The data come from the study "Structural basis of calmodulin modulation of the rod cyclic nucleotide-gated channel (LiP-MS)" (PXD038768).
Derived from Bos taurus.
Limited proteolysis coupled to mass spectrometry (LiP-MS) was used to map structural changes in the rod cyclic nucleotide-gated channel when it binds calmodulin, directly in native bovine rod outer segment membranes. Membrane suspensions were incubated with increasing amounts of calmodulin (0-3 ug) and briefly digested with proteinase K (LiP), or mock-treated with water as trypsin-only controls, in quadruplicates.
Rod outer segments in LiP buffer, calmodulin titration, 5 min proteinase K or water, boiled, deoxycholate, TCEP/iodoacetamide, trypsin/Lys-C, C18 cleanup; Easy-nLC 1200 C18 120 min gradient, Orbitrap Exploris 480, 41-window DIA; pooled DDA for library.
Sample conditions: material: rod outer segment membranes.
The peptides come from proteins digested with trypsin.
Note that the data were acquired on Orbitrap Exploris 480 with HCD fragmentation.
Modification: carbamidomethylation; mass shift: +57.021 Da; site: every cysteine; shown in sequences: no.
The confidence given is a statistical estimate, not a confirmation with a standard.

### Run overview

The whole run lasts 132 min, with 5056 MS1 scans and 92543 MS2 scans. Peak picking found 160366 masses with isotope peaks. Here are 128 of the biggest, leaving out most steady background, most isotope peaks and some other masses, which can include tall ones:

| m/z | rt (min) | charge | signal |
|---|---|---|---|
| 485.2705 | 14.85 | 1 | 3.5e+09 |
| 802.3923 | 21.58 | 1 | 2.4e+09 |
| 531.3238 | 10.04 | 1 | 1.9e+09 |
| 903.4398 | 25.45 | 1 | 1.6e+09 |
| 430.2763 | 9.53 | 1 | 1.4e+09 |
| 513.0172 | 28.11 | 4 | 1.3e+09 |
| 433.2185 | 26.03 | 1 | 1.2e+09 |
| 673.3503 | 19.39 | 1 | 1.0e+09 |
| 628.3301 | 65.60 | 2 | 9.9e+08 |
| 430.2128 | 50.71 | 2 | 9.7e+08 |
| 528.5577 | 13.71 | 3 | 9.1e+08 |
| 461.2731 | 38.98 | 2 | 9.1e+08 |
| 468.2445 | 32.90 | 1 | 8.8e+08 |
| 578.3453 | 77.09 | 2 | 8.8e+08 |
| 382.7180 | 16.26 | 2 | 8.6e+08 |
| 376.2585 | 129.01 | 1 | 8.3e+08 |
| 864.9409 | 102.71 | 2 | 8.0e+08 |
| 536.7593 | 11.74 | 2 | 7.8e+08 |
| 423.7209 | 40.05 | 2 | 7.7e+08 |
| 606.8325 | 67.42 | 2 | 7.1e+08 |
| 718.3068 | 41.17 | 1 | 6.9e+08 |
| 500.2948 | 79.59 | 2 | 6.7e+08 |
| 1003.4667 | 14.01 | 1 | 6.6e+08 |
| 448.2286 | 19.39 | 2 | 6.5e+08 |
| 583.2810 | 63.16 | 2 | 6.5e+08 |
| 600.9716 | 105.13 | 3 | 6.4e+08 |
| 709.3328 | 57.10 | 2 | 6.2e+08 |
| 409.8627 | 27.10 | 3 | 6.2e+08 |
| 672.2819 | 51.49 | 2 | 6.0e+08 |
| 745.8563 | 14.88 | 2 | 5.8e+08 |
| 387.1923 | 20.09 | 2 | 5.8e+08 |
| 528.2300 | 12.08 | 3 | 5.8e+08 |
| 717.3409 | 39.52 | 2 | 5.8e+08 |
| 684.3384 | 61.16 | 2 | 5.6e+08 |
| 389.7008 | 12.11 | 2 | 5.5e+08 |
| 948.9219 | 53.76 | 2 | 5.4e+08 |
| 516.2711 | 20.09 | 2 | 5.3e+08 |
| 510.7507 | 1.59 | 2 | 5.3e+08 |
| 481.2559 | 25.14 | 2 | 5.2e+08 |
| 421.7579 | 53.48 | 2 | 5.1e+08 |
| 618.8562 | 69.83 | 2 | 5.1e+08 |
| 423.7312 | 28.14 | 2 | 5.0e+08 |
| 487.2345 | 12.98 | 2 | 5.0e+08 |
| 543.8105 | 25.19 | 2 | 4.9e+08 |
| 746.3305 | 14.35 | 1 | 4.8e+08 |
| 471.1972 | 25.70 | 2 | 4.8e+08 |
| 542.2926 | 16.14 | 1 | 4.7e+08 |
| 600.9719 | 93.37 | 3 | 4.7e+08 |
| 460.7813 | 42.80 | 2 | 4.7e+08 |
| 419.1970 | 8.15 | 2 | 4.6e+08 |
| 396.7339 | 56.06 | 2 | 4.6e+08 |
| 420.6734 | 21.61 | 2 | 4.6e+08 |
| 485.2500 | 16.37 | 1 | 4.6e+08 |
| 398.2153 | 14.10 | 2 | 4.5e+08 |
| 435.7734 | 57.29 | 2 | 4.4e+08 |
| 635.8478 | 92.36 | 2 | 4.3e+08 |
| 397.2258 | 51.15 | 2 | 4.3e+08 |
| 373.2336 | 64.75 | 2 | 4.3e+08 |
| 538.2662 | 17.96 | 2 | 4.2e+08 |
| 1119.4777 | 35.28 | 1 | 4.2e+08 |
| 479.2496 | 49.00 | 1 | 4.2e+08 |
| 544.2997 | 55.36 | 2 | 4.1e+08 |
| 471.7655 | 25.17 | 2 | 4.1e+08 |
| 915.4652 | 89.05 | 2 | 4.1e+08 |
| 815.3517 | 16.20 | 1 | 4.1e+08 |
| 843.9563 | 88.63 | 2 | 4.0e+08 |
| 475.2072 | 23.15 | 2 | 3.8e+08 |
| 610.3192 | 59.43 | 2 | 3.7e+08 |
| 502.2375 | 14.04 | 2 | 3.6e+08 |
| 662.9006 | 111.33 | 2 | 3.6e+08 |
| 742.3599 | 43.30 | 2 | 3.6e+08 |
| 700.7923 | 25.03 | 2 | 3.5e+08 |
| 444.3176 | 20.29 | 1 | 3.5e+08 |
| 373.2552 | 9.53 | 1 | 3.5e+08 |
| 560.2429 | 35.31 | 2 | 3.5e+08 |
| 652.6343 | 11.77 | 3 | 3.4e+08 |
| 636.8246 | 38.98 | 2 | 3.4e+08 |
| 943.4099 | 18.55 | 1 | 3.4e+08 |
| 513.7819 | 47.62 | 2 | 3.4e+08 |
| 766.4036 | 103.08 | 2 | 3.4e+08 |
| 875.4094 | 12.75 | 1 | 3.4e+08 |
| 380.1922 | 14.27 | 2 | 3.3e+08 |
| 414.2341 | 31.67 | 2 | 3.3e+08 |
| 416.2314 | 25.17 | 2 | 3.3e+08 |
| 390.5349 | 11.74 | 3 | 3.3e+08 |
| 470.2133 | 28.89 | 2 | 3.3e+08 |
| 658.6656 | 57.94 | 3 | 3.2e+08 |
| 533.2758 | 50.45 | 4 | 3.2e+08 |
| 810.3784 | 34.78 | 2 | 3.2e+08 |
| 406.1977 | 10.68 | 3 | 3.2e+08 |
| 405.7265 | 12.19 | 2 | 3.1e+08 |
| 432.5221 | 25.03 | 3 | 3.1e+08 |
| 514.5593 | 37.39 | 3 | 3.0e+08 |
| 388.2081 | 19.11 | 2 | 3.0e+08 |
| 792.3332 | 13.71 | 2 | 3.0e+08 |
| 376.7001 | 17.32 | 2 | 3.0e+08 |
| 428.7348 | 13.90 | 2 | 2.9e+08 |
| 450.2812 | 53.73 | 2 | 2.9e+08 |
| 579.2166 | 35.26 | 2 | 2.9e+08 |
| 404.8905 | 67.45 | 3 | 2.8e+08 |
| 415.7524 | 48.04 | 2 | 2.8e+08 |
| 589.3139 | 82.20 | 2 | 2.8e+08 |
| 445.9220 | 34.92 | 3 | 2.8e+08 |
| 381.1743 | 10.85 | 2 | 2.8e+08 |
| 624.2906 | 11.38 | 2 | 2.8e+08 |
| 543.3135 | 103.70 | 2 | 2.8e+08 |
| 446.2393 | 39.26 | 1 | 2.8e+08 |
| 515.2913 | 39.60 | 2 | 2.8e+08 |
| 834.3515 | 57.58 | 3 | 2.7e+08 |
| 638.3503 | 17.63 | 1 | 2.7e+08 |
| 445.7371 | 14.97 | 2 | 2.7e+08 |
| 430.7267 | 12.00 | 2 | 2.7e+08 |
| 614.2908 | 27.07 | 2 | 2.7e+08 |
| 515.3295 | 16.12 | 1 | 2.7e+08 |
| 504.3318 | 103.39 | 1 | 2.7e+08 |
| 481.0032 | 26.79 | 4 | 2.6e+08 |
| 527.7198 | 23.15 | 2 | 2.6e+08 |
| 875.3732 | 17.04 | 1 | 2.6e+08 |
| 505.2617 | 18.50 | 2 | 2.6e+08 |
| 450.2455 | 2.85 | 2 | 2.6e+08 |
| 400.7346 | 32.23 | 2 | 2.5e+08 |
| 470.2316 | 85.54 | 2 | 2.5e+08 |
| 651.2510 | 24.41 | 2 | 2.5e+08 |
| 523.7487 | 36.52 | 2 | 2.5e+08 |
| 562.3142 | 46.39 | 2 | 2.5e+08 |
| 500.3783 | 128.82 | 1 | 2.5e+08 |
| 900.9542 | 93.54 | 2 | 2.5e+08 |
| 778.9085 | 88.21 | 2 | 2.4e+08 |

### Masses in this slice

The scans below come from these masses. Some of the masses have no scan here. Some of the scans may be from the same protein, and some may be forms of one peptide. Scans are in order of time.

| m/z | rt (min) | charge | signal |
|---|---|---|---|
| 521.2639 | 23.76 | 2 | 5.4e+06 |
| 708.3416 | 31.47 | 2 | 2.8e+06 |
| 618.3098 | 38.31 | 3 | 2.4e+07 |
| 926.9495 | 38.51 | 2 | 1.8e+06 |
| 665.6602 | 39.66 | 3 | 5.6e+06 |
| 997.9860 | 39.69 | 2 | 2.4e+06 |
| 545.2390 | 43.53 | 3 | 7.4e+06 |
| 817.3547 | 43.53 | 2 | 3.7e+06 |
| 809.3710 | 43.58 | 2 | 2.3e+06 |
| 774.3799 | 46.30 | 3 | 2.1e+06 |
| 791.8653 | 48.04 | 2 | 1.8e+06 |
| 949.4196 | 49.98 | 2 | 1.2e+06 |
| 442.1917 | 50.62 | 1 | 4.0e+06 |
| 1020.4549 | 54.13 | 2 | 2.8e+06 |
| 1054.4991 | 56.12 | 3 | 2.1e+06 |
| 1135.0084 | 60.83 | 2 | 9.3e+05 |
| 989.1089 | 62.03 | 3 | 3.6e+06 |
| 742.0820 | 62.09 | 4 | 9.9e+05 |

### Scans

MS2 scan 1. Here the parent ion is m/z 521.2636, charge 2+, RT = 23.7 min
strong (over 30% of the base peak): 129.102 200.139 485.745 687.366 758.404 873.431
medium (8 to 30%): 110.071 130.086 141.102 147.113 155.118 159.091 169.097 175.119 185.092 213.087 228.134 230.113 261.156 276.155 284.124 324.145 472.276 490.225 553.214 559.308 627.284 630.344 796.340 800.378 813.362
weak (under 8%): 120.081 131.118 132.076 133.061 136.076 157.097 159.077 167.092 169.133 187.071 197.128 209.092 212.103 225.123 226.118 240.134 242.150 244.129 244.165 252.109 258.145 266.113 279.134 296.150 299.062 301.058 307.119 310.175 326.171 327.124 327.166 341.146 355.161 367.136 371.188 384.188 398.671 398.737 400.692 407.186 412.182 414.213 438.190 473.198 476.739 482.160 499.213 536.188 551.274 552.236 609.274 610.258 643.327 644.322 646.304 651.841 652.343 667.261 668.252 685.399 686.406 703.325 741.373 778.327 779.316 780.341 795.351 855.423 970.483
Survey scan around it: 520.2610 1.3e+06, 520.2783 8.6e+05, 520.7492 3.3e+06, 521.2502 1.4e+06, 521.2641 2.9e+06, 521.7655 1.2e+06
Ions assigned: 147.11 [y(1) +K], 276.16 [y(2) +E], 472.28 [y(4) +PV], 559.31 [y(5) +S], 630.34 [y(6) +A], 687.37 [y(7) +G], 758.40 [y(8) +A], 873.43 [y(9) +D], 970.48 [y(10) +P], 485.75 [y(10) 2+], 169.10 [b(2) +AP], 284.12 [b(3) +D], 355.16 [b(4) +A], 412.18 [b(5) +G], 129.10 [y(1)-H2O], 130.09 [y(1)-NH3], 258.15 [y(2)-H2O], 741.37 [y(8)-NH3], 371.19 [y(8)-NH3 2+], 855.42 [y(9)-H2O], 476.74 [y(10)-H2O 2+], 266.11 [b(3)-H2O], 552.24 [b(7)-H2O], 141.10 [a(2)], 327.17 [a(4)], 384.19 [a(5)], 326.17 [int. PVE], 341.15 [int. PDAG], 499.21 [int. PDAGAS]
Possible peptides:
* APDAGASPVEK | 99%
From: Myristoylated alanine-rich C-kinase substrate (MARCKS, P12624)

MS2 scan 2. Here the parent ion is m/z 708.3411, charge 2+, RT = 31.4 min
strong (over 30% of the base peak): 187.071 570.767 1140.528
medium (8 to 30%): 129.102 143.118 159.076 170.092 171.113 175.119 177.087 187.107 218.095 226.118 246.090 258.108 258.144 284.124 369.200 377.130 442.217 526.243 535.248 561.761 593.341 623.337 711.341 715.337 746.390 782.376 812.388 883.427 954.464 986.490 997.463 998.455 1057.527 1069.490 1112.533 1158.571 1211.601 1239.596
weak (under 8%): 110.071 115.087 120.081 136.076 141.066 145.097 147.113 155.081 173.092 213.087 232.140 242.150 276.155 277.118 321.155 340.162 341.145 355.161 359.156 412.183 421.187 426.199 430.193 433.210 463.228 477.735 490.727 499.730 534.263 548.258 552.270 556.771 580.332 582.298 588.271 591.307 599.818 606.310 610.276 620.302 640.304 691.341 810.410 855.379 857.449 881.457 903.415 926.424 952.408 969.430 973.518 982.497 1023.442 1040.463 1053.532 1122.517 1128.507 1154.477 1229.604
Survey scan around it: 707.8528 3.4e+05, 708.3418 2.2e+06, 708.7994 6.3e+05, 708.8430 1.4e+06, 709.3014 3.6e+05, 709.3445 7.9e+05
Ions assigned: 177.09 [y(2) +AS], 276.16 [y(3) +V], 857.45 [y(9)], 986.49 [y(10) +E], 1057.53 [y(11) +A], 1158.57 [y(12) +T], 1229.60 [y(13) +A], 187.07 [b(2) +GE], 258.11 [b(3) +A], 359.16 [b(4) +T], 430.19 [b(5) +A], 715.34 [b(7) +ER], 812.39 [b(8) +P], 998.46 [b(10) +GE], 499.73 [b(10) 2+], 1069.49 [b(11) +A], 535.25 [b(11) 2+], 1140.53 [b(12) +A], 570.77 [b(12) 2+], 1239.60 [b(13) +V], 620.30 [b(13) 2+], 258.14 [y(3)-H2O], 1211.60 [y(13)-H2O], 606.31 [y(13)-H2O 2+], 341.15 [b(4)-H2O], 412.18 [b(5)-H2O], 426.20 [b(9)-H2O 2+], 490.73 [b(10)-H2O 2+], 526.24 [b(11)-H2O 2+], 1122.52 [b(12)-H2O], 561.76 [b(12)-H2O 2+], 159.08 [a(2)], 1112.53 [a(12)], 143.12 [int. AV-CO], 145.10 [int. AT-CO], 155.08 [int. PG], 171.11 [int. AV], 173.09 [int. AT], 242.15 [int. AAV], 284.12 [int. PGE], 355.16 [int. PGEA]
Possible peptides:
* GEATAERPGEAAVAS | 99%
From: Myristoylated alanine-rich C-kinase substrate (MARCKS, P12624)

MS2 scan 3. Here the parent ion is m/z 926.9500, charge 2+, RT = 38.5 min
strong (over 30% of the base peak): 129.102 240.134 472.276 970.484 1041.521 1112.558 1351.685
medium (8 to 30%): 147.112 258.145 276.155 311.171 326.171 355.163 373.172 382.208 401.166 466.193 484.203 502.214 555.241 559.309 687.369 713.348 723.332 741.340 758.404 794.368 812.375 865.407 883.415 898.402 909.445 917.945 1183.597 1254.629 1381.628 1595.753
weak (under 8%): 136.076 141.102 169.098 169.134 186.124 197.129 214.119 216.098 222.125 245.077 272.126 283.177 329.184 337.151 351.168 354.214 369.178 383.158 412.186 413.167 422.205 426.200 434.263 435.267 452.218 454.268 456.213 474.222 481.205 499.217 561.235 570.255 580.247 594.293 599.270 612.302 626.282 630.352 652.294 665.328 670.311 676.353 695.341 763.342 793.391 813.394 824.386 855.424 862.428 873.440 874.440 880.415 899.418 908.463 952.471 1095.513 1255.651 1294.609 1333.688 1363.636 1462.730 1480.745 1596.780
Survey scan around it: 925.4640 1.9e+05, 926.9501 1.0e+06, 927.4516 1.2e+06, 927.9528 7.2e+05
Against scan 1, the neutral mass is about 811.37 Da heavier. The peaks in common include that scan's y(2), y(4), y(5), y(6), y(7), y(8), y(9) and y(10).
Ions assigned: 147.11 [y(1) +K], 276.16 [y(2) +E], 472.28 [y(4) +PV], 559.31 [y(5) +S], 630.35 [y(6) +A], 687.37 [y(7) +G], 758.40 [y(8) +A], 873.44 [y(9) +D], 970.48 [y(10) +P], 1041.52 [y(11) +A], 1112.56 [y(12) +A], 1183.60 [y(13) +A], 1254.63 [y(14) +A], 1351.69 [y(15) +P], 676.35 [y(15) 2+], 1595.75 [y(17) +DE], 862.43 [y(18) 2+ +K], 258.15 [b(2) +EK], 373.17 [b(3) +D], 502.21 [b(4) +E], 599.27 [b(5) +P], 670.31 [b(6) +A], 741.34 [b(7) +A], 812.38 [b(8) +A], 883.42 [b(9) +A], 1381.63 [b(15)], 129.10 [y(1)-H2O], 454.27 [y(4)-H2O], 855.42 [y(9)-H2O], 952.47 [y(10)-H2O], 1462.73 [y(16)-H2O], 240.13 [b(2)-H2O], 355.16 [b(3)-H2O], 484.20 [b(4)-H2O], 652.29 [b(6)-H2O], 723.33 [b(7)-H2O], 794.37 [b(8)-H2O], 865.41 [b(9)-H2O], 474.22 [a(4)], 713.35 [a(7)], 917.95 [parent-H2O 2+], 141.10 [int. PA-CO], 169.10 [int. PA], 169.13 [int. PV-CO], 197.13 [int. PV], 214.12 [int. AAA], 216.10 [int. GAS], 245.08 [int. DE], 311.17 [int. PAAA], 326.17 [int. PVE], 369.18 [int. EPAA], 382.21 [int. PAAAA], 412.19 [int. PDAGA], 413.17 [int. DEPA], 499.22 [int. PDAGAS]
Possible peptides:
* EKDEPAAAAPDAGASPVEK | 99%
From: Myristoylated alanine-rich C-kinase substrate (MARCKS, P12624)

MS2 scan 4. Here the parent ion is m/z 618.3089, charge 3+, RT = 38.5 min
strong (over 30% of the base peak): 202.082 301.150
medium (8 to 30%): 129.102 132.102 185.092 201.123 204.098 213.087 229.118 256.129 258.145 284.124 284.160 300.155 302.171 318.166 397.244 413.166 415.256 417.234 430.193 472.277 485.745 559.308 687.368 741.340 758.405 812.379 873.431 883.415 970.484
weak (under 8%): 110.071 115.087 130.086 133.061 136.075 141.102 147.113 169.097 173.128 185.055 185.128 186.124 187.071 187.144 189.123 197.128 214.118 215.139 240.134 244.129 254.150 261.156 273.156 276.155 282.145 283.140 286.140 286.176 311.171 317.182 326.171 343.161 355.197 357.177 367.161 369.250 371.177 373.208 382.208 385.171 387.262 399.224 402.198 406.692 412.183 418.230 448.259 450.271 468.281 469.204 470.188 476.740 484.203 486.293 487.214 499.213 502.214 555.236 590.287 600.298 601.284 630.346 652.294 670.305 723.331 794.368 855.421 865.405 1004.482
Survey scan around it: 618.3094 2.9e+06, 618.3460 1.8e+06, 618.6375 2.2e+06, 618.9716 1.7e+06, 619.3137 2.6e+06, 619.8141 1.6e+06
Same neutral mass as scan 3, in a different charge state and at about the same time. Recurring here: that scan's y(2), y(4), y(5), y(6), y(7), y(8), y(9) and y(10).
Ions assigned: 147.11 [y(1) +K], 276.16 [y(2) +E], 472.28 [y(4) +PV], 559.31 [y(5) +S], 630.35 [y(6) +A], 687.37 [y(7) +G], 758.41 [y(8) +A], 873.43 [y(9) +D], 970.48 [y(10) +P], 485.75 [y(10) 2+], 258.15 [b(2) +EK], 502.21 [b(4) +DE], 670.31 [b(6) +PA], 741.34 [b(7) +A], 371.18 [b(7) 2+], 812.38 [b(8) +A], 406.69 [b(8) 2+], 883.42 [b(9) +A], 129.10 [y(1)-H2O], 130.09 [y(1)-NH3], 855.42 [y(9)-H2O], 476.74 [y(10)-H2O 2+], 240.13 [b(2)-H2O], 484.20 [b(4)-H2O], 652.29 [b(6)-H2O], 723.33 [b(7)-H2O], 794.37 [b(8)-H2O], 865.41 [b(9)-H2O], 214.12 [int. AAA], 256.13 [int. ASP], 284.12 [int. APD], 284.16 [int. SPV], 311.17 [int. PAAA], 326.17 [int. PVE], 355.20 [int. ASPV], 382.21 [int. PAAAA], 412.18 [int. PDAGA], 413.17 [int. DEPA], 499.21 [int. PDAGAS]
Possible peptides:
* EKDEPAAAAPDAGASPVEK | 90%
From: Myristoylated alanine-rich C-kinase substrate (MARCKS, P12624)

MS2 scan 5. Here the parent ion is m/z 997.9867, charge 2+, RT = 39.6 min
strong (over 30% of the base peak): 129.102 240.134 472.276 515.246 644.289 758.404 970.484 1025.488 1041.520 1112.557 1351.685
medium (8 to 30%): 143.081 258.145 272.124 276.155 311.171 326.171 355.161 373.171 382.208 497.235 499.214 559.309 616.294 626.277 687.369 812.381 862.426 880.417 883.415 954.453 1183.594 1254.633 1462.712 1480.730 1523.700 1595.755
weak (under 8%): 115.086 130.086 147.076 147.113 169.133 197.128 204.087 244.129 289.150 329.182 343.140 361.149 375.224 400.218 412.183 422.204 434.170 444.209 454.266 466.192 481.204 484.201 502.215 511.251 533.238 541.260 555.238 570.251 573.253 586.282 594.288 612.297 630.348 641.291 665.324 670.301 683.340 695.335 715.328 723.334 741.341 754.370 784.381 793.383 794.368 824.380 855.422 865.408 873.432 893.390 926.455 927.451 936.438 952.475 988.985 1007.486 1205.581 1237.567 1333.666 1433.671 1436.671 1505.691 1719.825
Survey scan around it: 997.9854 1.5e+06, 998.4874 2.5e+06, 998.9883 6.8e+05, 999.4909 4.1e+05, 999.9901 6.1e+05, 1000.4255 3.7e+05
Compared with scan 4, this peptide measures about 142.05 Da heavier. Shared peaks include that scan's y(2), y(4), y(5), y(6), y(7), y(8), y(9) and y(10). Shifted by that mass: that scan's b(8) to 954.45 (b(10) here), b(9) to 1025.49 (b(11) here).
Ions assigned: 147.11 [y(1) +K], 276.16 [y(2) +E], 375.22 [y(3) +V], 472.28 [y(4) +P], 559.31 [y(5) +S], 630.35 [y(6) +A], 687.37 [y(7) +G], 758.40 [y(8) +A], 873.43 [y(9) +D], 970.48 [y(10) +P], 1041.52 [y(11) +A], 1112.56 [y(12) +A], 1183.59 [y(13) +A], 1254.63 [y(14) +A], 1351.69 [y(15) +P], 1480.73 [y(16) +E], 1595.76 [y(17) +D], 862.43 [y(18) 2+ +K], 143.08 [b(2) +AA], 272.12 [b(3) +E], 400.22 [b(4) +K], 515.25 [b(5) +D], 644.29 [b(6) +E], 741.34 [b(7) +P], 812.38 [b(8) +A], 883.42 [b(9) +A], 954.45 [b(10) +A], 1025.49 [b(11) +A], 1237.57 [b(13) +PD], 1436.67 [b(16) +AGA], 1523.70 [b(17) +S], 1719.83 [b(19) +PV], 129.10 [y(1)-H2O], 130.09 [y(1)-NH3], 258.15 [y(2)-H2O], 454.27 [y(4)-H2O], 855.42 [y(9)-H2O], 952.48 [y(10)-H2O], 1333.67 [y(15)-H2O], 1462.71 [y(16)-H2O], 382.21 [b(4)-H2O], 497.24 [b(5)-H2O], 626.28 [b(6)-H2O], 723.33 [b(7)-H2O], 794.37 [b(8)-H2O], 865.41 [b(9)-H2O], 936.44 [b(10)-H2O], 1007.49 [b(11)-H2O], 1505.69 [b(17)-H2O], 115.09 [a(2)], 244.13 [a(3)], 616.29 [a(6)], 784.38 [a(8)], 926.46 [a(10)], 988.99 [parent-H2O 2+], 169.13 [int. PV-CO], 197.13 [int. PV], 240.13 [int. PAA], 311.17 [int. PAAA], 326.17 [int. PVE], 329.18 [int. AEK], 355.16 [int. AAPD], 373.17 [int. EKD], 412.18 [int. PDAGA], 444.21 [int. AEKD], 499.21 [int. PDAGAS], 502.22 [int. EKDE]
Possible peptides:
* AAEKDEPAAAAPDAGASPVEK | 99%
From: Myristoylated alanine-rich C-kinase substrate (MARCKS, P12624)

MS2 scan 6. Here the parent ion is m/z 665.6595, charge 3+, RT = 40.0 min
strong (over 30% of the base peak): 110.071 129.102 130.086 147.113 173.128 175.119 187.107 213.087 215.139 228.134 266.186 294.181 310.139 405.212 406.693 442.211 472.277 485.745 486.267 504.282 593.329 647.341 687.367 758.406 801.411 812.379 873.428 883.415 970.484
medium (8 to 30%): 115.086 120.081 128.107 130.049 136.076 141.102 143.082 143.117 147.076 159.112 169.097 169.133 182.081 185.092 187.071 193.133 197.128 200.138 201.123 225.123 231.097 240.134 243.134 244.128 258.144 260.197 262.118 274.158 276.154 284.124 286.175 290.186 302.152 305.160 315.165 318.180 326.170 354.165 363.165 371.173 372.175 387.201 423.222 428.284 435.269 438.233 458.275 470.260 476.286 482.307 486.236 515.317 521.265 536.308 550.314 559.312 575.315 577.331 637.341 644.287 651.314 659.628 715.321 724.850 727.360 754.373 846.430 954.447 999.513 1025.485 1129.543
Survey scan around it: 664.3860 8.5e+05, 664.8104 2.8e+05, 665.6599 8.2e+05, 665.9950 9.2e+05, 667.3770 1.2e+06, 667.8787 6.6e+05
Same neutral mass as scan 5, in a different charge state and at about the same time. Recurring here: that scan's y(1), y(2), y(4), y(5), y(7), y(8), y(9) and y(10).
Ions assigned: 147.11 [y(1) +K], 276.15 [y(2) +E], 472.28 [y(4) +PV], 559.31 [y(5) +S], 687.37 [y(7) +GA], 758.41 [y(8) +A], 873.43 [y(9) +D], 970.48 [y(10) +P], 485.75 [y(10) 2+], 521.27 [y(11) 2+ +A], 143.08 [b(2) +AA], 644.29 [b(6)], 371.17 [b(7) 2+ +P], 812.38 [b(8) +A], 406.69 [b(8) 2+], 883.42 [b(9) +A], 442.21 [b(9) 2+], 954.45 [b(10) +A], 1025.49 [b(11) +A], 129.10 [y(1)-H2O], 130.09 [y(1)-NH3], 258.14 [y(2)-H2O], 115.09 [a(2)], 244.13 [a(3)], 240.13 [int. PAA], 284.12 [int. APD], 326.17 [int. PVE]
Possible peptides:
* AAEKDEPAAAAPDAGASPVEK | 99%
From: Myristoylated alanine-rich C-kinase substrate (MARCKS, P12624)

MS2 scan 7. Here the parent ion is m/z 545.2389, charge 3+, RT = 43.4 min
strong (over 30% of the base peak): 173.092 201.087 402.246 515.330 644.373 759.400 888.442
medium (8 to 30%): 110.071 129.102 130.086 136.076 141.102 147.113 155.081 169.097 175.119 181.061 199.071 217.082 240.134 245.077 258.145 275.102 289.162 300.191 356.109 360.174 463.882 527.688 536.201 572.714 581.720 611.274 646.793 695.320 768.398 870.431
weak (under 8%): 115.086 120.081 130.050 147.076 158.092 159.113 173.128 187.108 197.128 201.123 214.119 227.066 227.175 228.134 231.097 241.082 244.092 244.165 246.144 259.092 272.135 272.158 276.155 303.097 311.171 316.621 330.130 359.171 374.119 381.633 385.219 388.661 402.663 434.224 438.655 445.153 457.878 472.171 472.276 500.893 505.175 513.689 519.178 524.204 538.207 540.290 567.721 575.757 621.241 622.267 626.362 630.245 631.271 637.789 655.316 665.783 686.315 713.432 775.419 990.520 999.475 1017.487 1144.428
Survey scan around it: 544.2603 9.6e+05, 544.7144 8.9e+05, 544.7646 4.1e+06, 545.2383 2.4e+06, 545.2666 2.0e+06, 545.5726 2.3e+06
Ions assigned: 147.11 [y(1) +K], 276.16 [y(2) +E], 472.28 [y(4) +PV], 575.76 [y(12) 2+], 611.27 [y(13) 2+ +A], 646.79 [y(14) 2+ +A], 695.32 [y(15) 2+ +P], 463.88 [y(15) 3+], 245.08 [b(2) +DE], 129.10 [y(1)-H2O], 130.09 [y(1)-NH3], 258.15 [y(2)-H2O], 637.79 [y(14)-H2O 2+], 686.32 [y(15)-H2O 2+], 227.07 [b(2)-H2O], 1144.43 [b(13)-H2O], 217.08 [a(2)]
Possible peptides:
* DEPAAAAPDAGASPVEK with a calcium ion in place of two protons (+37.947 Da) (unlocalised) | 40%
From: Myristoylated alanine-rich C-kinase substrate (MARCKS, P12624), if the peptide is right

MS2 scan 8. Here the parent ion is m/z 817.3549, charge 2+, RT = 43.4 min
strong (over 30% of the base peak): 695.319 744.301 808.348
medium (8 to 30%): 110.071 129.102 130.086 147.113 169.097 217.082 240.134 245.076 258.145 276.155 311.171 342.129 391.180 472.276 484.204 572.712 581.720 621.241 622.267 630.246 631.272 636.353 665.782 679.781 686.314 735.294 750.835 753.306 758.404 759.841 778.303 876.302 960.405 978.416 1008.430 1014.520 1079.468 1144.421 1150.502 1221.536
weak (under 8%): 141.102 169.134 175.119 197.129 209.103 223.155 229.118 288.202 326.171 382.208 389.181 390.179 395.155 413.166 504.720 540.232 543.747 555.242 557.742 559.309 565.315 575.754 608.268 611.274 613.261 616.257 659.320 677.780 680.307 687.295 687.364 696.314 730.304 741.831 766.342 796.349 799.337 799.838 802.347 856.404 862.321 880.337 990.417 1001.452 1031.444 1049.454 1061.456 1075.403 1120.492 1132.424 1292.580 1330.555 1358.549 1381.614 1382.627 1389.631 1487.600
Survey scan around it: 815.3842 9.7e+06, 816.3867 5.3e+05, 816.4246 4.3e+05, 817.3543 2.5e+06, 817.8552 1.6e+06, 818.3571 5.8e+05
Relative to scan 3, this peptide measures about 219.19 Da lighter. The peaks in common include that scan's y(1), y(2), y(4), y(5), y(7) and y(8).
Ions assigned: 147.11 [y(1) +K], 276.16 [y(2) +E], 472.28 [y(4) +PV], 559.31 [y(5) +S], 687.36 [y(7) +GA], 758.40 [y(8) +A], 1008.43 [y(10) +PD(+37.95)], 504.72 [y(10) 2+], 1079.47 [y(11) +A], 540.23 [y(11) 2+], 1150.50 [y(12) +A], 575.75 [y(12) 2+], 1221.54 [y(13) +A], 611.27 [y(13) 2+], 1292.58 [y(14) +A], 1389.63 [y(15) +P], 695.32 [y(15) 2+], 759.84 [y(16) 2+ +E], 245.08 [b(2) +DE], 342.13 [b(3) +P], 413.17 [b(4) +A], 484.20 [b(5) +A], 555.24 [b(6) +A], 876.30 [b(9) +APD(+37.95)], 1075.40 [b(12) +AGA], 1358.55 [b(15) +SPV], 1487.60 [b(16) +E], 129.10 [y(1)-H2O], 130.09 [y(1)-NH3], 258.15 [y(2)-H2O], 990.42 [y(10)-H2O], 1061.46 [y(11)-H2O], 686.31 [y(15)-H2O 2+], 750.84 [y(16)-H2O 2+], 395.16 [b(4)-H2O], 608.27 [b(7)-H2O], 1144.42 [b(13)-H2O], 217.08 [a(2)], 1330.56 [a(15)], 808.35 [parent-H2O 2+], 141.10 [int. PA-CO], 169.10 [int. PA], 169.13 [int. PV-CO], 197.13 [int. PV], 229.12 [int. VE], 240.13 [int. PAA], 311.17 [int. PAAA], 326.17 [int. PVE], 382.21 [int. PAAAA]
Possible peptides:
* DEPAAAAPDAGASPVEK, carrying a calcium ion in place of two protons (+37.947 Da) at an undetermined site | 90%
From: Myristoylated alanine-rich C-kinase substrate (MARCKS, P12624)

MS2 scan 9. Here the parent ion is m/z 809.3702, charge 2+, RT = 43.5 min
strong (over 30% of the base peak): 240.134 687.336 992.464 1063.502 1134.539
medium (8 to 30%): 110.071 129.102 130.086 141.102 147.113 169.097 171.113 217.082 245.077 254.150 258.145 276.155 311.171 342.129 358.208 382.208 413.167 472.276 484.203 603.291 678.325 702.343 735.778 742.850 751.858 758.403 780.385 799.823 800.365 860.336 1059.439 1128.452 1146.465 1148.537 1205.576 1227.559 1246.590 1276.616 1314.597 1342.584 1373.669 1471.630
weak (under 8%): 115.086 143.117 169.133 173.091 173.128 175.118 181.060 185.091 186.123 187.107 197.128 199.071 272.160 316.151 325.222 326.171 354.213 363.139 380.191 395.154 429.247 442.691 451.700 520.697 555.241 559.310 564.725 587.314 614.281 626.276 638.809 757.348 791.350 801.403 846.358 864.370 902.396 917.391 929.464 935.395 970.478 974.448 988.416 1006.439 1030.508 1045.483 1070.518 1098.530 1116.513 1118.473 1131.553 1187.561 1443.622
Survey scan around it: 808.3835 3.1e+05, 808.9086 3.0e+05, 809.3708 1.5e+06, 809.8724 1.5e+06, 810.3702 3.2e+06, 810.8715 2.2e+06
Against scan 8, the neutral mass is about 15.97 Da lighter. Shared peaks include scan 8's b(4), b(5), b(6), y(1), y(2), y(4), y(5) and y(8). Moved by the same mass: that scan's b(9) to 860.34, b(12) to 1059.44, b(15) to 1342.58, b(16) to 1471.63, y(10) to 992.46.
Ions assigned: 147.11 [y(1) +K], 276.16 [y(2) +E], 472.28 [y(4) +PV], 559.31 [y(5) +S], 758.40 [y(8) +AGA], 992.46 [y(10) +PD(+21.98)], 1063.50 [y(11) +A], 1134.54 [y(12) +A], 1205.58 [y(13) +A], 603.29 [y(13) 2+], 1276.62 [y(14) +A], 638.81 [y(14) 2+], 1373.67 [y(15) +P], 687.34 [y(15) 2+], 751.86 [y(16) 2+ +E], 245.08 [b(2) +DE], 342.13 [b(3) +P], 413.17 [b(4) +A], 484.20 [b(5) +A], 555.24 [b(6) +A], 626.28 [b(7) +A], 860.34 [b(9) +PD(+21.98)], 1059.44 [b(12) +AGA], 1146.47 [b(13) +S], 1342.58 [b(15) +PV], 1471.63 [b(16) +E], 129.10 [y(1)-H2O], 130.09 [y(1)-NH3], 258.15 [y(2)-H2O], 974.45 [y(10)-H2O], 1045.48 [y(11)-H2O], 1187.56 [y(13)-H2O], 678.33 [y(15)-H2O 2+], 742.85 [y(16)-H2O 2+], 395.15 [b(4)-H2O], 1128.45 [b(13)-H2O], 217.08 [a(2)], 1118.47 [a(13)], 1314.60 [a(15)], 800.37 [parent-H2O 2+], 141.10 [int. PA-CO], 169.10 [int. PA], 169.13 [int. PV-CO], 185.09 [int. SP], 197.13 [int. PV], 240.13 [int. PAA], 311.17 [int. PAAA], 326.17 [int. PVE], 382.21 [int. PAAAA]
Possible peptides:
* DEPAAAAPDAGASPVEK + a sodium ion in place of a proton (+21.982 Da) (site open) | 90%
From: Myristoylated alanine-rich C-kinase substrate (MARCKS, P12624)

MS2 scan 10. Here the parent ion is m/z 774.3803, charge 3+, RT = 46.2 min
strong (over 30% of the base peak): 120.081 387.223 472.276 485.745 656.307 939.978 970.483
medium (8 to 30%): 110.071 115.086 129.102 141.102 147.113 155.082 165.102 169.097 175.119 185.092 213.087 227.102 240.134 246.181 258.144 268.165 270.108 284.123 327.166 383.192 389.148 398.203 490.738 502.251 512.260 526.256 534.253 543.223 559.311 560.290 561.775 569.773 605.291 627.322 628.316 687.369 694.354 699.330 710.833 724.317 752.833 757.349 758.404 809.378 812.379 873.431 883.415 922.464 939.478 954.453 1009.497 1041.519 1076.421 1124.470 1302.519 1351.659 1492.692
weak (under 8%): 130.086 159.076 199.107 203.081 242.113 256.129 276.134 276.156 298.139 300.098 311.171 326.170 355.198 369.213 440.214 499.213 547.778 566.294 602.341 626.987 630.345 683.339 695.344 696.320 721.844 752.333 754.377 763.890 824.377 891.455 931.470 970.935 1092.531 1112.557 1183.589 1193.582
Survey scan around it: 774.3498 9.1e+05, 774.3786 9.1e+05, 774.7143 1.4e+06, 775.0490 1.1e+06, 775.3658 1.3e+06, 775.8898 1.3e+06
Relative to scan 5, the neutral mass is about 326.16 Da heavier. Shared peaks include scan 5's y(6), y(7), y(8), y(9), y(10), y(11), y(12) and y(13). Shifted by that mass: scan 5's b(11) to 1351.66 (b(15) here).
Ions assigned: 147.11 [y(1) +K], 276.16 [y(2) +E], 472.28 [y(4) +PV], 559.31 [y(5) +S], 630.35 [y(6) +A], 687.37 [y(7) +G], 758.40 [y(8) +A], 873.43 [y(9) +D], 970.48 [y(10) +P], 485.75 [y(10) 2+], 1041.52 [y(11) +A], 1112.56 [y(12) +A], 1183.59 [y(13) +A], 159.08 [b(2) +AS], 256.13 [b(3) +P], 327.17 [b(4) +A], 398.20 [b(5) +A], 534.25 [b(11) 2+], 569.77 [b(12) 2+ +A], 605.29 [b(13) 2+ +A], 1351.66 [b(15) +AA], 129.10 [y(1)-H2O], 130.09 [y(1)-NH3], 258.14 [y(2)-H2O], 512.26 [y(11)-H2O 2+], 547.78 [y(12)-H2O 2+], 824.38 [b(9)-NH3], 809.38 [b(18)-NH3 2+], 240.13 [int. PAA], 284.12 [int. APD], 298.14 [int. EPA], 311.17 [int. PAAA], 326.17 [int. PVE], 355.20 [int. ASPV], 440.21 [int. PAAAE], 499.21 [int. PDAGAS]
Possible peptides:
* ASPAAAEKDEPAAAAPDAGASPVEK | 99%
From: Myristoylated alanine-rich C-kinase substrate (MARCKS, P12624)

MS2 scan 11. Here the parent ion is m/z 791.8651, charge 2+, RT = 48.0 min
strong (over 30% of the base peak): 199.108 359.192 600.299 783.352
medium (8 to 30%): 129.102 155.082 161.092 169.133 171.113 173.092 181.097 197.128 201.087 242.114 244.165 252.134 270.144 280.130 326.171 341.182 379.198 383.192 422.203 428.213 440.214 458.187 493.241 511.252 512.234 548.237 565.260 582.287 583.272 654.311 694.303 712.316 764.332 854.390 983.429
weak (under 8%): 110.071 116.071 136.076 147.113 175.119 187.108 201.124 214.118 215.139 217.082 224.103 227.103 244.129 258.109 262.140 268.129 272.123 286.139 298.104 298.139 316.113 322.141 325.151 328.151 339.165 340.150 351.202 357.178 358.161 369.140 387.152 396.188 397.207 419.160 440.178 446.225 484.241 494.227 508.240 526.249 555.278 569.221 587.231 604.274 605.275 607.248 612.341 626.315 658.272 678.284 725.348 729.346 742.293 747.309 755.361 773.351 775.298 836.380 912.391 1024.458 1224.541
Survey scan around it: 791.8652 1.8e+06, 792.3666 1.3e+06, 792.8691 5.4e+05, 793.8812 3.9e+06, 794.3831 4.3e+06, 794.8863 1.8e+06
Ions assigned: 161.09 [y(2) +AA], 262.14 [y(3) +T], 359.19 [y(4) +P], 446.23 [y(5) +S], 600.30 [y(7) +PG], 729.35 [y(8) +E], 201.09 [b(2) +EA], 298.14 [b(3) +P], 397.21 [b(4) +V], 526.25 [b(5) +E], 583.27 [b(6) +G], 712.32 [b(7) +E], 783.35 [b(8) +A], 854.39 [b(9) +A], 983.43 [b(10) +E], 1224.54 [b(13) +PGS], 244.13 [y(3)-H2O], 341.18 [y(4)-H2O], 428.21 [y(5)-H2O], 582.29 [y(7)-H2O], 280.13 [b(3)-H2O], 379.20 [b(4)-H2O], 508.24 [b(5)-H2O], 565.26 [b(6)-H2O], 694.30 [b(7)-H2O], 836.38 [b(9)-H2O], 173.09 [a(2)], 270.14 [a(3)], 555.28 [a(6)], 755.36 [a(8)], 155.08 [int. PG], 169.13 [int. PV-CO], 171.11 [int. PT-CO], 181.10 [int. PT-H2O], 197.13 [int. PV], 199.11 [int. PT], 224.10 [int. PGS-H2O], 227.10 [int. EP], 242.11 [int. PGS], 258.11 [int. GEA], 268.13 [int. VEG-H2O], 272.12 [int. EAA], 286.14 [int. VEG], 298.10 [int. EGE-H2O], 316.11 [int. EGE], 326.17 [int. PVE], 339.17 [int. PGSP], 357.18 [int. SPTA], 383.19 [int. PVEG], 387.15 [int. EGEA], 440.21 [int. PGSPT], 511.25 [int. PGSPTA], 512.23 [int. PVEGE]
Possible peptides:
* EAPVEGEAAEPGSPTAA | 99%
From: Myristoylated alanine-rich C-kinase substrate (MARCKS, P12624)

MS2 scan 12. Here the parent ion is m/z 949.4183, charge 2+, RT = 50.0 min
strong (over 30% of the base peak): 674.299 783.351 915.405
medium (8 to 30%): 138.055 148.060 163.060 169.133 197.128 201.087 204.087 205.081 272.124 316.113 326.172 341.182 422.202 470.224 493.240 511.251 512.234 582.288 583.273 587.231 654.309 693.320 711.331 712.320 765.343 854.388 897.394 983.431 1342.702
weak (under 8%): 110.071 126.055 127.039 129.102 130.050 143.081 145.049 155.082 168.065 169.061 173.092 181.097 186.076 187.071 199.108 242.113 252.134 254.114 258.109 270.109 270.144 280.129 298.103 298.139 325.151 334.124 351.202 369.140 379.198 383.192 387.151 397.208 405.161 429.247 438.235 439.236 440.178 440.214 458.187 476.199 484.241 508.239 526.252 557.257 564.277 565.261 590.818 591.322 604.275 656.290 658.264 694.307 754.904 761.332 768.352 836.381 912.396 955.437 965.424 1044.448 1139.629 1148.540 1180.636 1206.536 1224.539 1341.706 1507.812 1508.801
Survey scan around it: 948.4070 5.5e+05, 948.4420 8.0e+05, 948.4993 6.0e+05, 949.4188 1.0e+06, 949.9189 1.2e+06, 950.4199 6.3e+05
Relative to scan 11, the neutral mass is about 315.11 Da heavier. Recurring here: scan 11's b(4), b(5), b(6), b(7), b(8), b(9), b(10) and b(13). Moved by the same mass: scan 11's y(2) to 476.20 (y(5) here), y(4) to 674.30 (y(7) here), y(5) to 761.33 (y(8) here), y(7) to 915.41 (y(10) here), y(8) to 1044.45 (y(11) here).
Ions assigned: 148.06 [y(1) +E], 205.08 [y(2) +G], 334.12 [y(3) +E], 405.16 [y(4) +A], 476.20 [y(5) +A], 674.30 [y(7) +PT], 761.33 [y(8) +S], 915.41 [y(10) +PG], 1044.45 [y(11) +E], 201.09 [b(2) +EA], 298.14 [b(3) +P], 397.21 [b(4) +V], 526.25 [b(5) +E], 583.27 [b(6) +G], 712.32 [b(7) +E], 783.35 [b(8) +A], 854.39 [b(9) +A], 983.43 [b(10) +E], 1224.54 [b(13) +PGS], 130.05 [y(1)-H2O], 187.07 [y(2)-H2O], 316.11 [y(3)-H2O], 387.15 [y(4)-H2O], 458.19 [y(5)-H2O], 656.29 [y(7)-H2O], 897.39 [y(10)-H2O], 280.13 [b(3)-H2O], 379.20 [b(4)-H2O], 508.24 [b(5)-H2O], 565.26 [b(6)-H2O], 694.31 [b(7)-H2O], 765.34 [b(8)-H2O], 836.38 [b(9)-H2O], 965.42 [b(10)-H2O], 1206.54 [b(13)-H2O], 173.09 [a(2)], 270.14 [a(3)], 955.44 [a(10)], 143.08 [int. AA], 155.08 [int. PG], 169.13 [int. PV-CO], 181.10 [int. PT-H2O], 197.13 [int. PV], 199.11 [int. PT], 242.11 [int. PGS], 254.11 [int. EAA-H2O], 258.11 [int. GEA], 272.12 [int. EAA], 326.17 [int. PVE], 341.18 [int. PTAA], 383.19 [int. PVEG], 440.21 [int. PGSPT], 470.22 [int. PTAAE], 511.25 [int. PGSPTA], 512.23 [int. PVEGE]
Possible peptides:
* EAPVEGEAAEPGSPTAAEGE | 99%
From: Myristoylated alanine-rich C-kinase substrate (MARCKS, P12624)

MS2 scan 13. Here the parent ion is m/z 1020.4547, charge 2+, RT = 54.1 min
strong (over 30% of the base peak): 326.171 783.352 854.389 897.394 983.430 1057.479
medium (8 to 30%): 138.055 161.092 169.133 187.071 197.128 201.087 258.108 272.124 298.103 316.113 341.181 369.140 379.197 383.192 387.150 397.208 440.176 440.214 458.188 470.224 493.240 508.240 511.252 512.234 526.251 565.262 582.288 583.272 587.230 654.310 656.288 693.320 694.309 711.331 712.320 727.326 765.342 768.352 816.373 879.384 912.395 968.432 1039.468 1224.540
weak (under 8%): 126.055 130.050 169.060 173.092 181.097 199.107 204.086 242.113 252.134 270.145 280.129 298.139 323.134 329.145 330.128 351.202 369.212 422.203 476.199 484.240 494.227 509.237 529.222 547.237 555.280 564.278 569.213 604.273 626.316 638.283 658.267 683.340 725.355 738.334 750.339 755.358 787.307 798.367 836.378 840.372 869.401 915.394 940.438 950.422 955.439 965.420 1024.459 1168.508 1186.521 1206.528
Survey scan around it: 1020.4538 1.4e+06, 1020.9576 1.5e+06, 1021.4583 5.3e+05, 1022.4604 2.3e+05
Against scan 12, this peptide measures about 142.07 Da heavier. The peaks in common include that scan's b(4), b(5), b(6), b(7), b(8), b(9), b(10) and b(13). Shifted by that mass: that scan's y(3) to 476.20 (y(5) here), y(4) to 547.24 (y(6) here), y(7) to 816.37 (y(9) here), y(10) to 1057.48 (y(12) here), y(11) to 1186.52 (y(13) here).
Ions assigned: 161.09 [y(2) +AA], 476.20 [y(5) +EGE], 547.24 [y(6) +A], 816.37 [y(9) +PTA], 1057.48 [y(12) +PGS], 1186.52 [y(13) +E], 201.09 [b(2) +EA], 298.14 [b(3) +P], 397.21 [b(4) +V], 526.25 [b(5) +E], 583.27 [b(6) +G], 712.32 [b(7) +E], 783.35 [b(8) +A], 854.39 [b(9) +A], 983.43 [b(10) +E], 1224.54 [b(13) +PGS], 272.12 [y(3)-H2O], 329.15 [y(4)-H2O], 458.19 [y(5)-H2O], 529.22 [y(6)-H2O], 798.37 [y(9)-H2O], 1039.47 [y(12)-H2O], 1168.51 [y(13)-H2O], 280.13 [b(3)-H2O], 379.20 [b(4)-H2O], 508.24 [b(5)-H2O], 565.26 [b(6)-H2O], 694.31 [b(7)-H2O], 765.34 [b(8)-H2O], 836.38 [b(9)-H2O], 965.42 [b(10)-H2O], 1206.53 [b(13)-H2O], 173.09 [a(2)], 270.15 [a(3)], 369.21 [a(4)], 555.28 [a(6)], 755.36 [a(8)], 955.44 [a(10)], 169.06 [int. EG-H2O], 169.13 [int. PV-CO], 181.10 [int. PT-H2O], 187.07 [int. EG], 197.13 [int. PV], 199.11 [int. PT], 242.11 [int. PGS], 258.11 [int. GEA], 298.10 [int. EGE-H2O], 316.11 [int. EGE], 326.17 [int. PVE], 341.18 [int. PTAA], 383.19 [int. PVEG], 387.15 [int. EGEA], 440.21 [int. PGSPT], 470.22 [int. PTAAE], 511.25 [int. PGSPTA], 512.23 [int. PVEGE]
Possible peptides:
* EAPVEGEAAEPGSPTAAEGEAA | 99%
From: Myristoylated alanine-rich C-kinase substrate (MARCKS, P12624)

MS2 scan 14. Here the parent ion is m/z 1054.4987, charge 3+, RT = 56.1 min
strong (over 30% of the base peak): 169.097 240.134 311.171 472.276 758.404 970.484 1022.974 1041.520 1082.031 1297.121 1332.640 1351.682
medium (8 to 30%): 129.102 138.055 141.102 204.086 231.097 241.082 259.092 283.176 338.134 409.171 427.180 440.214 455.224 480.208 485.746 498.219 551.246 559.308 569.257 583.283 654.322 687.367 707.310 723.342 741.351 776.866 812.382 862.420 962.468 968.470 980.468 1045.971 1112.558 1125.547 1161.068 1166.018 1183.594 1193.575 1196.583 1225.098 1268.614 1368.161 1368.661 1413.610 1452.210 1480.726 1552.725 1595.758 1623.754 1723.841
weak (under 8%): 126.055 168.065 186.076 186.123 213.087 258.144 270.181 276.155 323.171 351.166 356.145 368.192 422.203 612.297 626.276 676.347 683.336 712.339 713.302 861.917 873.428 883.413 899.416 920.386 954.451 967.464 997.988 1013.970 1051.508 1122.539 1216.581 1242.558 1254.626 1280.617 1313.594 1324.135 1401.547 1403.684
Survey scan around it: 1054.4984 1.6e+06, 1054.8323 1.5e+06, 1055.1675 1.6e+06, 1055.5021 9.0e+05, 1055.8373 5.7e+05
Against scan 10, the neutral mass is about 840.36 Da heavier. Recurring here: scan 10's y(7), y(8), y(9), y(10), y(10) 2+, y(11), y(12) and y(13).
Ions assigned: 276.16 [y(2) +EK], 472.28 [y(4) +PV], 559.31 [y(5) +S], 687.37 [y(7) +GA], 758.40 [y(8) +A], 873.43 [y(9) +D], 970.48 [y(10) +P], 485.75 [y(10) 2+], 1041.52 [y(11) +A], 1112.56 [y(12) +A], 1183.59 [y(13) +A], 1254.63 [y(14) +A], 1351.68 [y(15) +P], 676.35 [y(15) 2+], 1480.73 [y(16) +E], 1595.76 [y(17) +D], 1723.84 [y(18) +K], 862.42 [y(18) 2+], 962.47 [y(20) 2+ +AE], 997.99 [y(21) 2+ +A], 1082.03 [y(23) 2+ +PA], 1125.55 [y(24) 2+ +S], 1161.07 [y(25) 2+ +A], 1196.58 [y(26) 2+ +A], 1225.10 [y(27) 2+ +G], 1268.61 [y(28) 2+ +S], 1297.12 [y(29) 2+ +G], 1332.64 [y(30) 2+ +A], 1368.16 [y(31) 2+ +A], 1403.68 [y(32) 2+ +A], 1452.21 [y(33) 2+ +P], 968.47 [y(33) 3+], 259.09 [b(2) +EE], 356.15 [b(3) +P], 427.18 [b(4) +A], 498.22 [b(5) +A], 569.26 [b(6) +A], 626.28 [b(7) +G], 129.10 [y(1)-H2O], 258.14 [y(2)-H2O], 1216.58 [y(27)-NH3 2+], 1324.14 [y(30)-NH3 2+], 241.08 [b(2)-H2O], 338.13 [b(3)-H2O], 409.17 [b(4)-H2O], 480.21 [b(5)-H2O], 551.25 [b(6)-H2O], 231.10 [a(2)], 141.10 [int. PA-CO], 169.10 [int. PA], 213.09 [int. PD], 240.13 [int. PAA], 311.17 [int. PAAA], 368.19 [int. PAAAG], 440.21 [int. PAAAE], 455.22 [int. PAAAGS], 1368.66 [y(31) 2+ isotope]
Possible peptides:
* EEPAAAGSGAASPAAAEKDEPAAAAPDAGASPVEK | 99%
From: Myristoylated alanine-rich C-kinase substrate (MARCKS, P12624)

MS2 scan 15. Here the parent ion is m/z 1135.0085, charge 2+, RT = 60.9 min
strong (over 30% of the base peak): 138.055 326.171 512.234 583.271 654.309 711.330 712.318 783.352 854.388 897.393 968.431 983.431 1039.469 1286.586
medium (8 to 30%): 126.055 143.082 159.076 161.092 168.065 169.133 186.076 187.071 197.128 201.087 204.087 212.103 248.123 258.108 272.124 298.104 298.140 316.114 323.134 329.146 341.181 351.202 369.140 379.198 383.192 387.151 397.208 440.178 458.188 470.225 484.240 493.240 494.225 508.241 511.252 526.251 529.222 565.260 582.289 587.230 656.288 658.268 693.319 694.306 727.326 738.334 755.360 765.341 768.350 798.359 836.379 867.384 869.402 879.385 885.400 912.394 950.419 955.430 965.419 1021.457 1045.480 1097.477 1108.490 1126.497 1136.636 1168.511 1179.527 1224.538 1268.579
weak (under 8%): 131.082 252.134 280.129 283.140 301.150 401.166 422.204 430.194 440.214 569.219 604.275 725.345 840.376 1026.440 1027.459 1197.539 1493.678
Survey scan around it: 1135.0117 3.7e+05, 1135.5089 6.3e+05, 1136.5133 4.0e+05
Relative to scan 13, this peptide measures about 229.11 Da heavier. Recurring here: that scan's b(5), b(6), b(7), b(8), b(9), b(10), b(13) and y(2). Shifted by that mass: scan 13's y(9) to 1045.48 (y(12) here), y(12) to 1286.59 (y(15) here).
Ions assigned: 161.09 [y(2) +AA], 248.12 [y(3) +S], 1045.48 [y(12)], 1286.59 [y(15) +PGS], 201.09 [b(2) +EA], 298.14 [b(3) +P], 397.21 [b(4) +V], 526.25 [b(5) +E], 583.27 [b(6) +G], 712.32 [b(7) +E], 783.35 [b(8) +A], 854.39 [b(9) +A], 983.43 [b(10) +E], 1224.54 [b(13) +PGS], 1493.68 [b(16) +PTA], 143.08 [y(2)-H2O], 301.15 [y(4)-H2O], 1268.58 [y(15)-H2O], 280.13 [b(3)-H2O], 379.20 [b(4)-H2O], 508.24 [b(5)-H2O], 565.26 [b(6)-H2O], 694.31 [b(7)-H2O], 765.34 [b(8)-H2O], 836.38 [b(9)-H2O], 965.42 [b(10)-H2O], 755.36 [a(8)], 955.43 [a(10)], 1126.50 [parent-NH3 2+], 258.11 [int. GEA], 272.12 [int. EAA], 298.10 [int. EGE-H2O], 316.11 [int. EGE], 326.17 [int. PVE], 329.15 [int. GEAA], 341.18 [int. PTAA], 383.19 [int. PVEG], 387.15 [int. EGEA], 401.17 [int. EAAE], 440.21 [int. PGSPT], 470.23 [int. PTAAE], 511.25 [int. PGSPTA], 512.23 [int. PVEGE]
Possible peptides:
* EAPVEGEAAEPGSPTAAEGEAASAA | 99%
From: Myristoylated alanine-rich C-kinase substrate (MARCKS, P12624)

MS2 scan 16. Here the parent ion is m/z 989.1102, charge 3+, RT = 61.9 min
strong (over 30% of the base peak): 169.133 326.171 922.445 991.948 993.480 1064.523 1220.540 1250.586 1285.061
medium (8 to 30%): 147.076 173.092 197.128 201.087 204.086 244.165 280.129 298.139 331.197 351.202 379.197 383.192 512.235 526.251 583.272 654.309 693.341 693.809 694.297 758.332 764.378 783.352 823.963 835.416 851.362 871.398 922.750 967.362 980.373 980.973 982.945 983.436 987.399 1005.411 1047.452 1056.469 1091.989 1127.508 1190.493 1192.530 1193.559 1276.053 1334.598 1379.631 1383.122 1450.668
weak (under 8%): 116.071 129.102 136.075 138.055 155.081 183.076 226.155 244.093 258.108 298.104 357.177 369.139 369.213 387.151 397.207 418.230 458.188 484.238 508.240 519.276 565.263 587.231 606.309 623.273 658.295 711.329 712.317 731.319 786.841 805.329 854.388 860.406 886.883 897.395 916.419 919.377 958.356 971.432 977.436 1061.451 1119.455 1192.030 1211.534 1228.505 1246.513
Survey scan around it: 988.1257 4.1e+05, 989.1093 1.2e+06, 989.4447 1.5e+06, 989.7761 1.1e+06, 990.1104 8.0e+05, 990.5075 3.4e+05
Against scan 15, this peptide measures about 696.31 Da heavier. Recurring here: that scan's b(2), b(3), b(4), b(5), b(6), b(7), b(8) and b(9).
Ions assigned: 244.17 [y(2) +PK], 331.20 [y(3) +S], 418.23 [y(4) +S], 519.28 [y(5) +T], 606.31 [y(6) +S], 693.34 [y(7) +S], 764.38 [y(8) +A], 835.42 [y(9) +A], 922.45 [y(10) +S], 993.48 [y(11) +A], 1064.52 [y(12) +A], 1193.56 [y(13) +E], 1250.59 [y(14) +G], 1379.63 [y(15) +E], 1450.67 [y(16) +A], 860.41 [y(19) 2+ +PTA], 1056.47 [y(23) 2+], 1091.99 [y(24) 2+ +A], 1127.51 [y(25) 2+ +A], 1192.03 [y(26) 2+ +E], 1220.54 [y(27) 2+ +G], 1285.06 [y(28) 2+ +E], 1334.60 [y(29) 2+ +V], 1383.12 [y(30) 2+ +P], 201.09 [b(2) +EA], 298.14 [b(3) +P], 397.21 [b(4) +V], 526.25 [b(5) +E], 583.27 [b(6) +G], 712.32 [b(7) +E], 783.35 [b(8) +A], 854.39 [b(9) +A], 1005.41 [b(10) +E(+21.98)], 1246.51 [b(13) +PGS], 129.10 [y(1)-H2O], 226.16 [y(2)-H2O], 1211.53 [y(27)-H2O 2+], 1276.05 [y(28)-H2O 2+], 183.08 [b(2)-H2O], 280.13 [b(3)-H2O], 379.20 [b(4)-H2O], 508.24 [b(5)-H2O], 565.26 [b(6)-H2O], 987.40 [b(10)-H2O], 1228.51 [b(13)-H2O], 173.09 [a(2)], 369.21 [a(4)], 983.44 [parent-NH3 3+], 155.08 [int. PG], 169.13 [int. PV-CO], 197.13 [int. PV], 258.11 [int. GEA], 326.17 [int. PVE], 357.18 [int. SPTA], 383.19 [int. PVEG], 387.15 [int. EGEA], 512.24 [int. PVEGE], 1192.53 [y(26) 2+ isotope]
Possible peptides:
* EAPVEGEAAEPGSPTAAEGEAASAASSTSSPK + a sodium ion in place of a proton (+21.982 Da) (site open) | 90%
From: Myristoylated alanine-rich C-kinase substrate (MARCKS, P12624)

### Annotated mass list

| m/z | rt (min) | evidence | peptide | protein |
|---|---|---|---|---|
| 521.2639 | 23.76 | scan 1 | APDAGASPVEK | MARCKS |
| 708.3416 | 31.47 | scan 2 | GEATAERPGEAAVAS | MARCKS |
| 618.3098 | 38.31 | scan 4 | EKDEPAAAAPDAGASPVEK | MARCKS |
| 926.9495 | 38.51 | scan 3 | EKDEPAAAAPDAGASPVEK | MARCKS |
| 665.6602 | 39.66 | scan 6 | AAEKDEPAAAAPDAGASPVEK | MARCKS |
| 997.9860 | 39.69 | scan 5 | AAEKDEPAAAAPDAGASPVEK | MARCKS |
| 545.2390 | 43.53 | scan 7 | DEPAAAAPDAGASPVEK with a calcium ion in place of two protons (+37.947 Da); the site is not settled (only a guess) | MARCKS, if the peptide is right |
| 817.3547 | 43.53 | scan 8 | DEPAAAAPDAGASPVEK plus a calcium ion in place of two protons (+37.947 Da), site not determined | MARCKS |
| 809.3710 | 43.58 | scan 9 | DEPAAAAPDAGASPVEK and a sodium ion in place of a proton (+21.982 Da), position not fixed by the fragments | MARCKS |
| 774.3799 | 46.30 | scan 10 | ASPAAAEKDEPAAAAPDAGASPVEK | MARCKS |
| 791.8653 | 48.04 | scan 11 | EAPVEGEAAEPGSPTAA | MARCKS |
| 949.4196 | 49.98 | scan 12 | EAPVEGEAAEPGSPTAAEGE | MARCKS |
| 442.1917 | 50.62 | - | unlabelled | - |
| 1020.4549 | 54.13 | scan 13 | EAPVEGEAAEPGSPTAAEGEAA | MARCKS |
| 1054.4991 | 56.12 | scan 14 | EEPAAAGSGAASPAAAEKDEPAAAAPDAGASPVEK | MARCKS |
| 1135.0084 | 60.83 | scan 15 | EAPVEGEAAEPGSPTAAEGEAASAA | MARCKS |
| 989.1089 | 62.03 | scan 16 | EAPVEGEAAEPGSPTAAEGEAASAASSTSSPK, carrying a sodium ion in place of a proton (+21.982 Da) at an undetermined site | MARCKS |
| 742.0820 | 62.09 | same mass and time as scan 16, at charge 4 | EAPVEGEAAEPGSPTAAEGEAASAASSTSSPK + a sodium ion in place of a proton (+21.982 Da) (site open) | MARCKS |

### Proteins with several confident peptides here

- Scans 1, 2, 3, 4, 5, 6, 8, 9, 10, 11, 12, 13, 14, 15 and 16: 12 peptides of Myristoylated alanine-rich C-kinase substrate (MARCKS, P12624). These scans cover residues 12-26 and 70-136 of its 333 residues. Scan 7 may belong here too.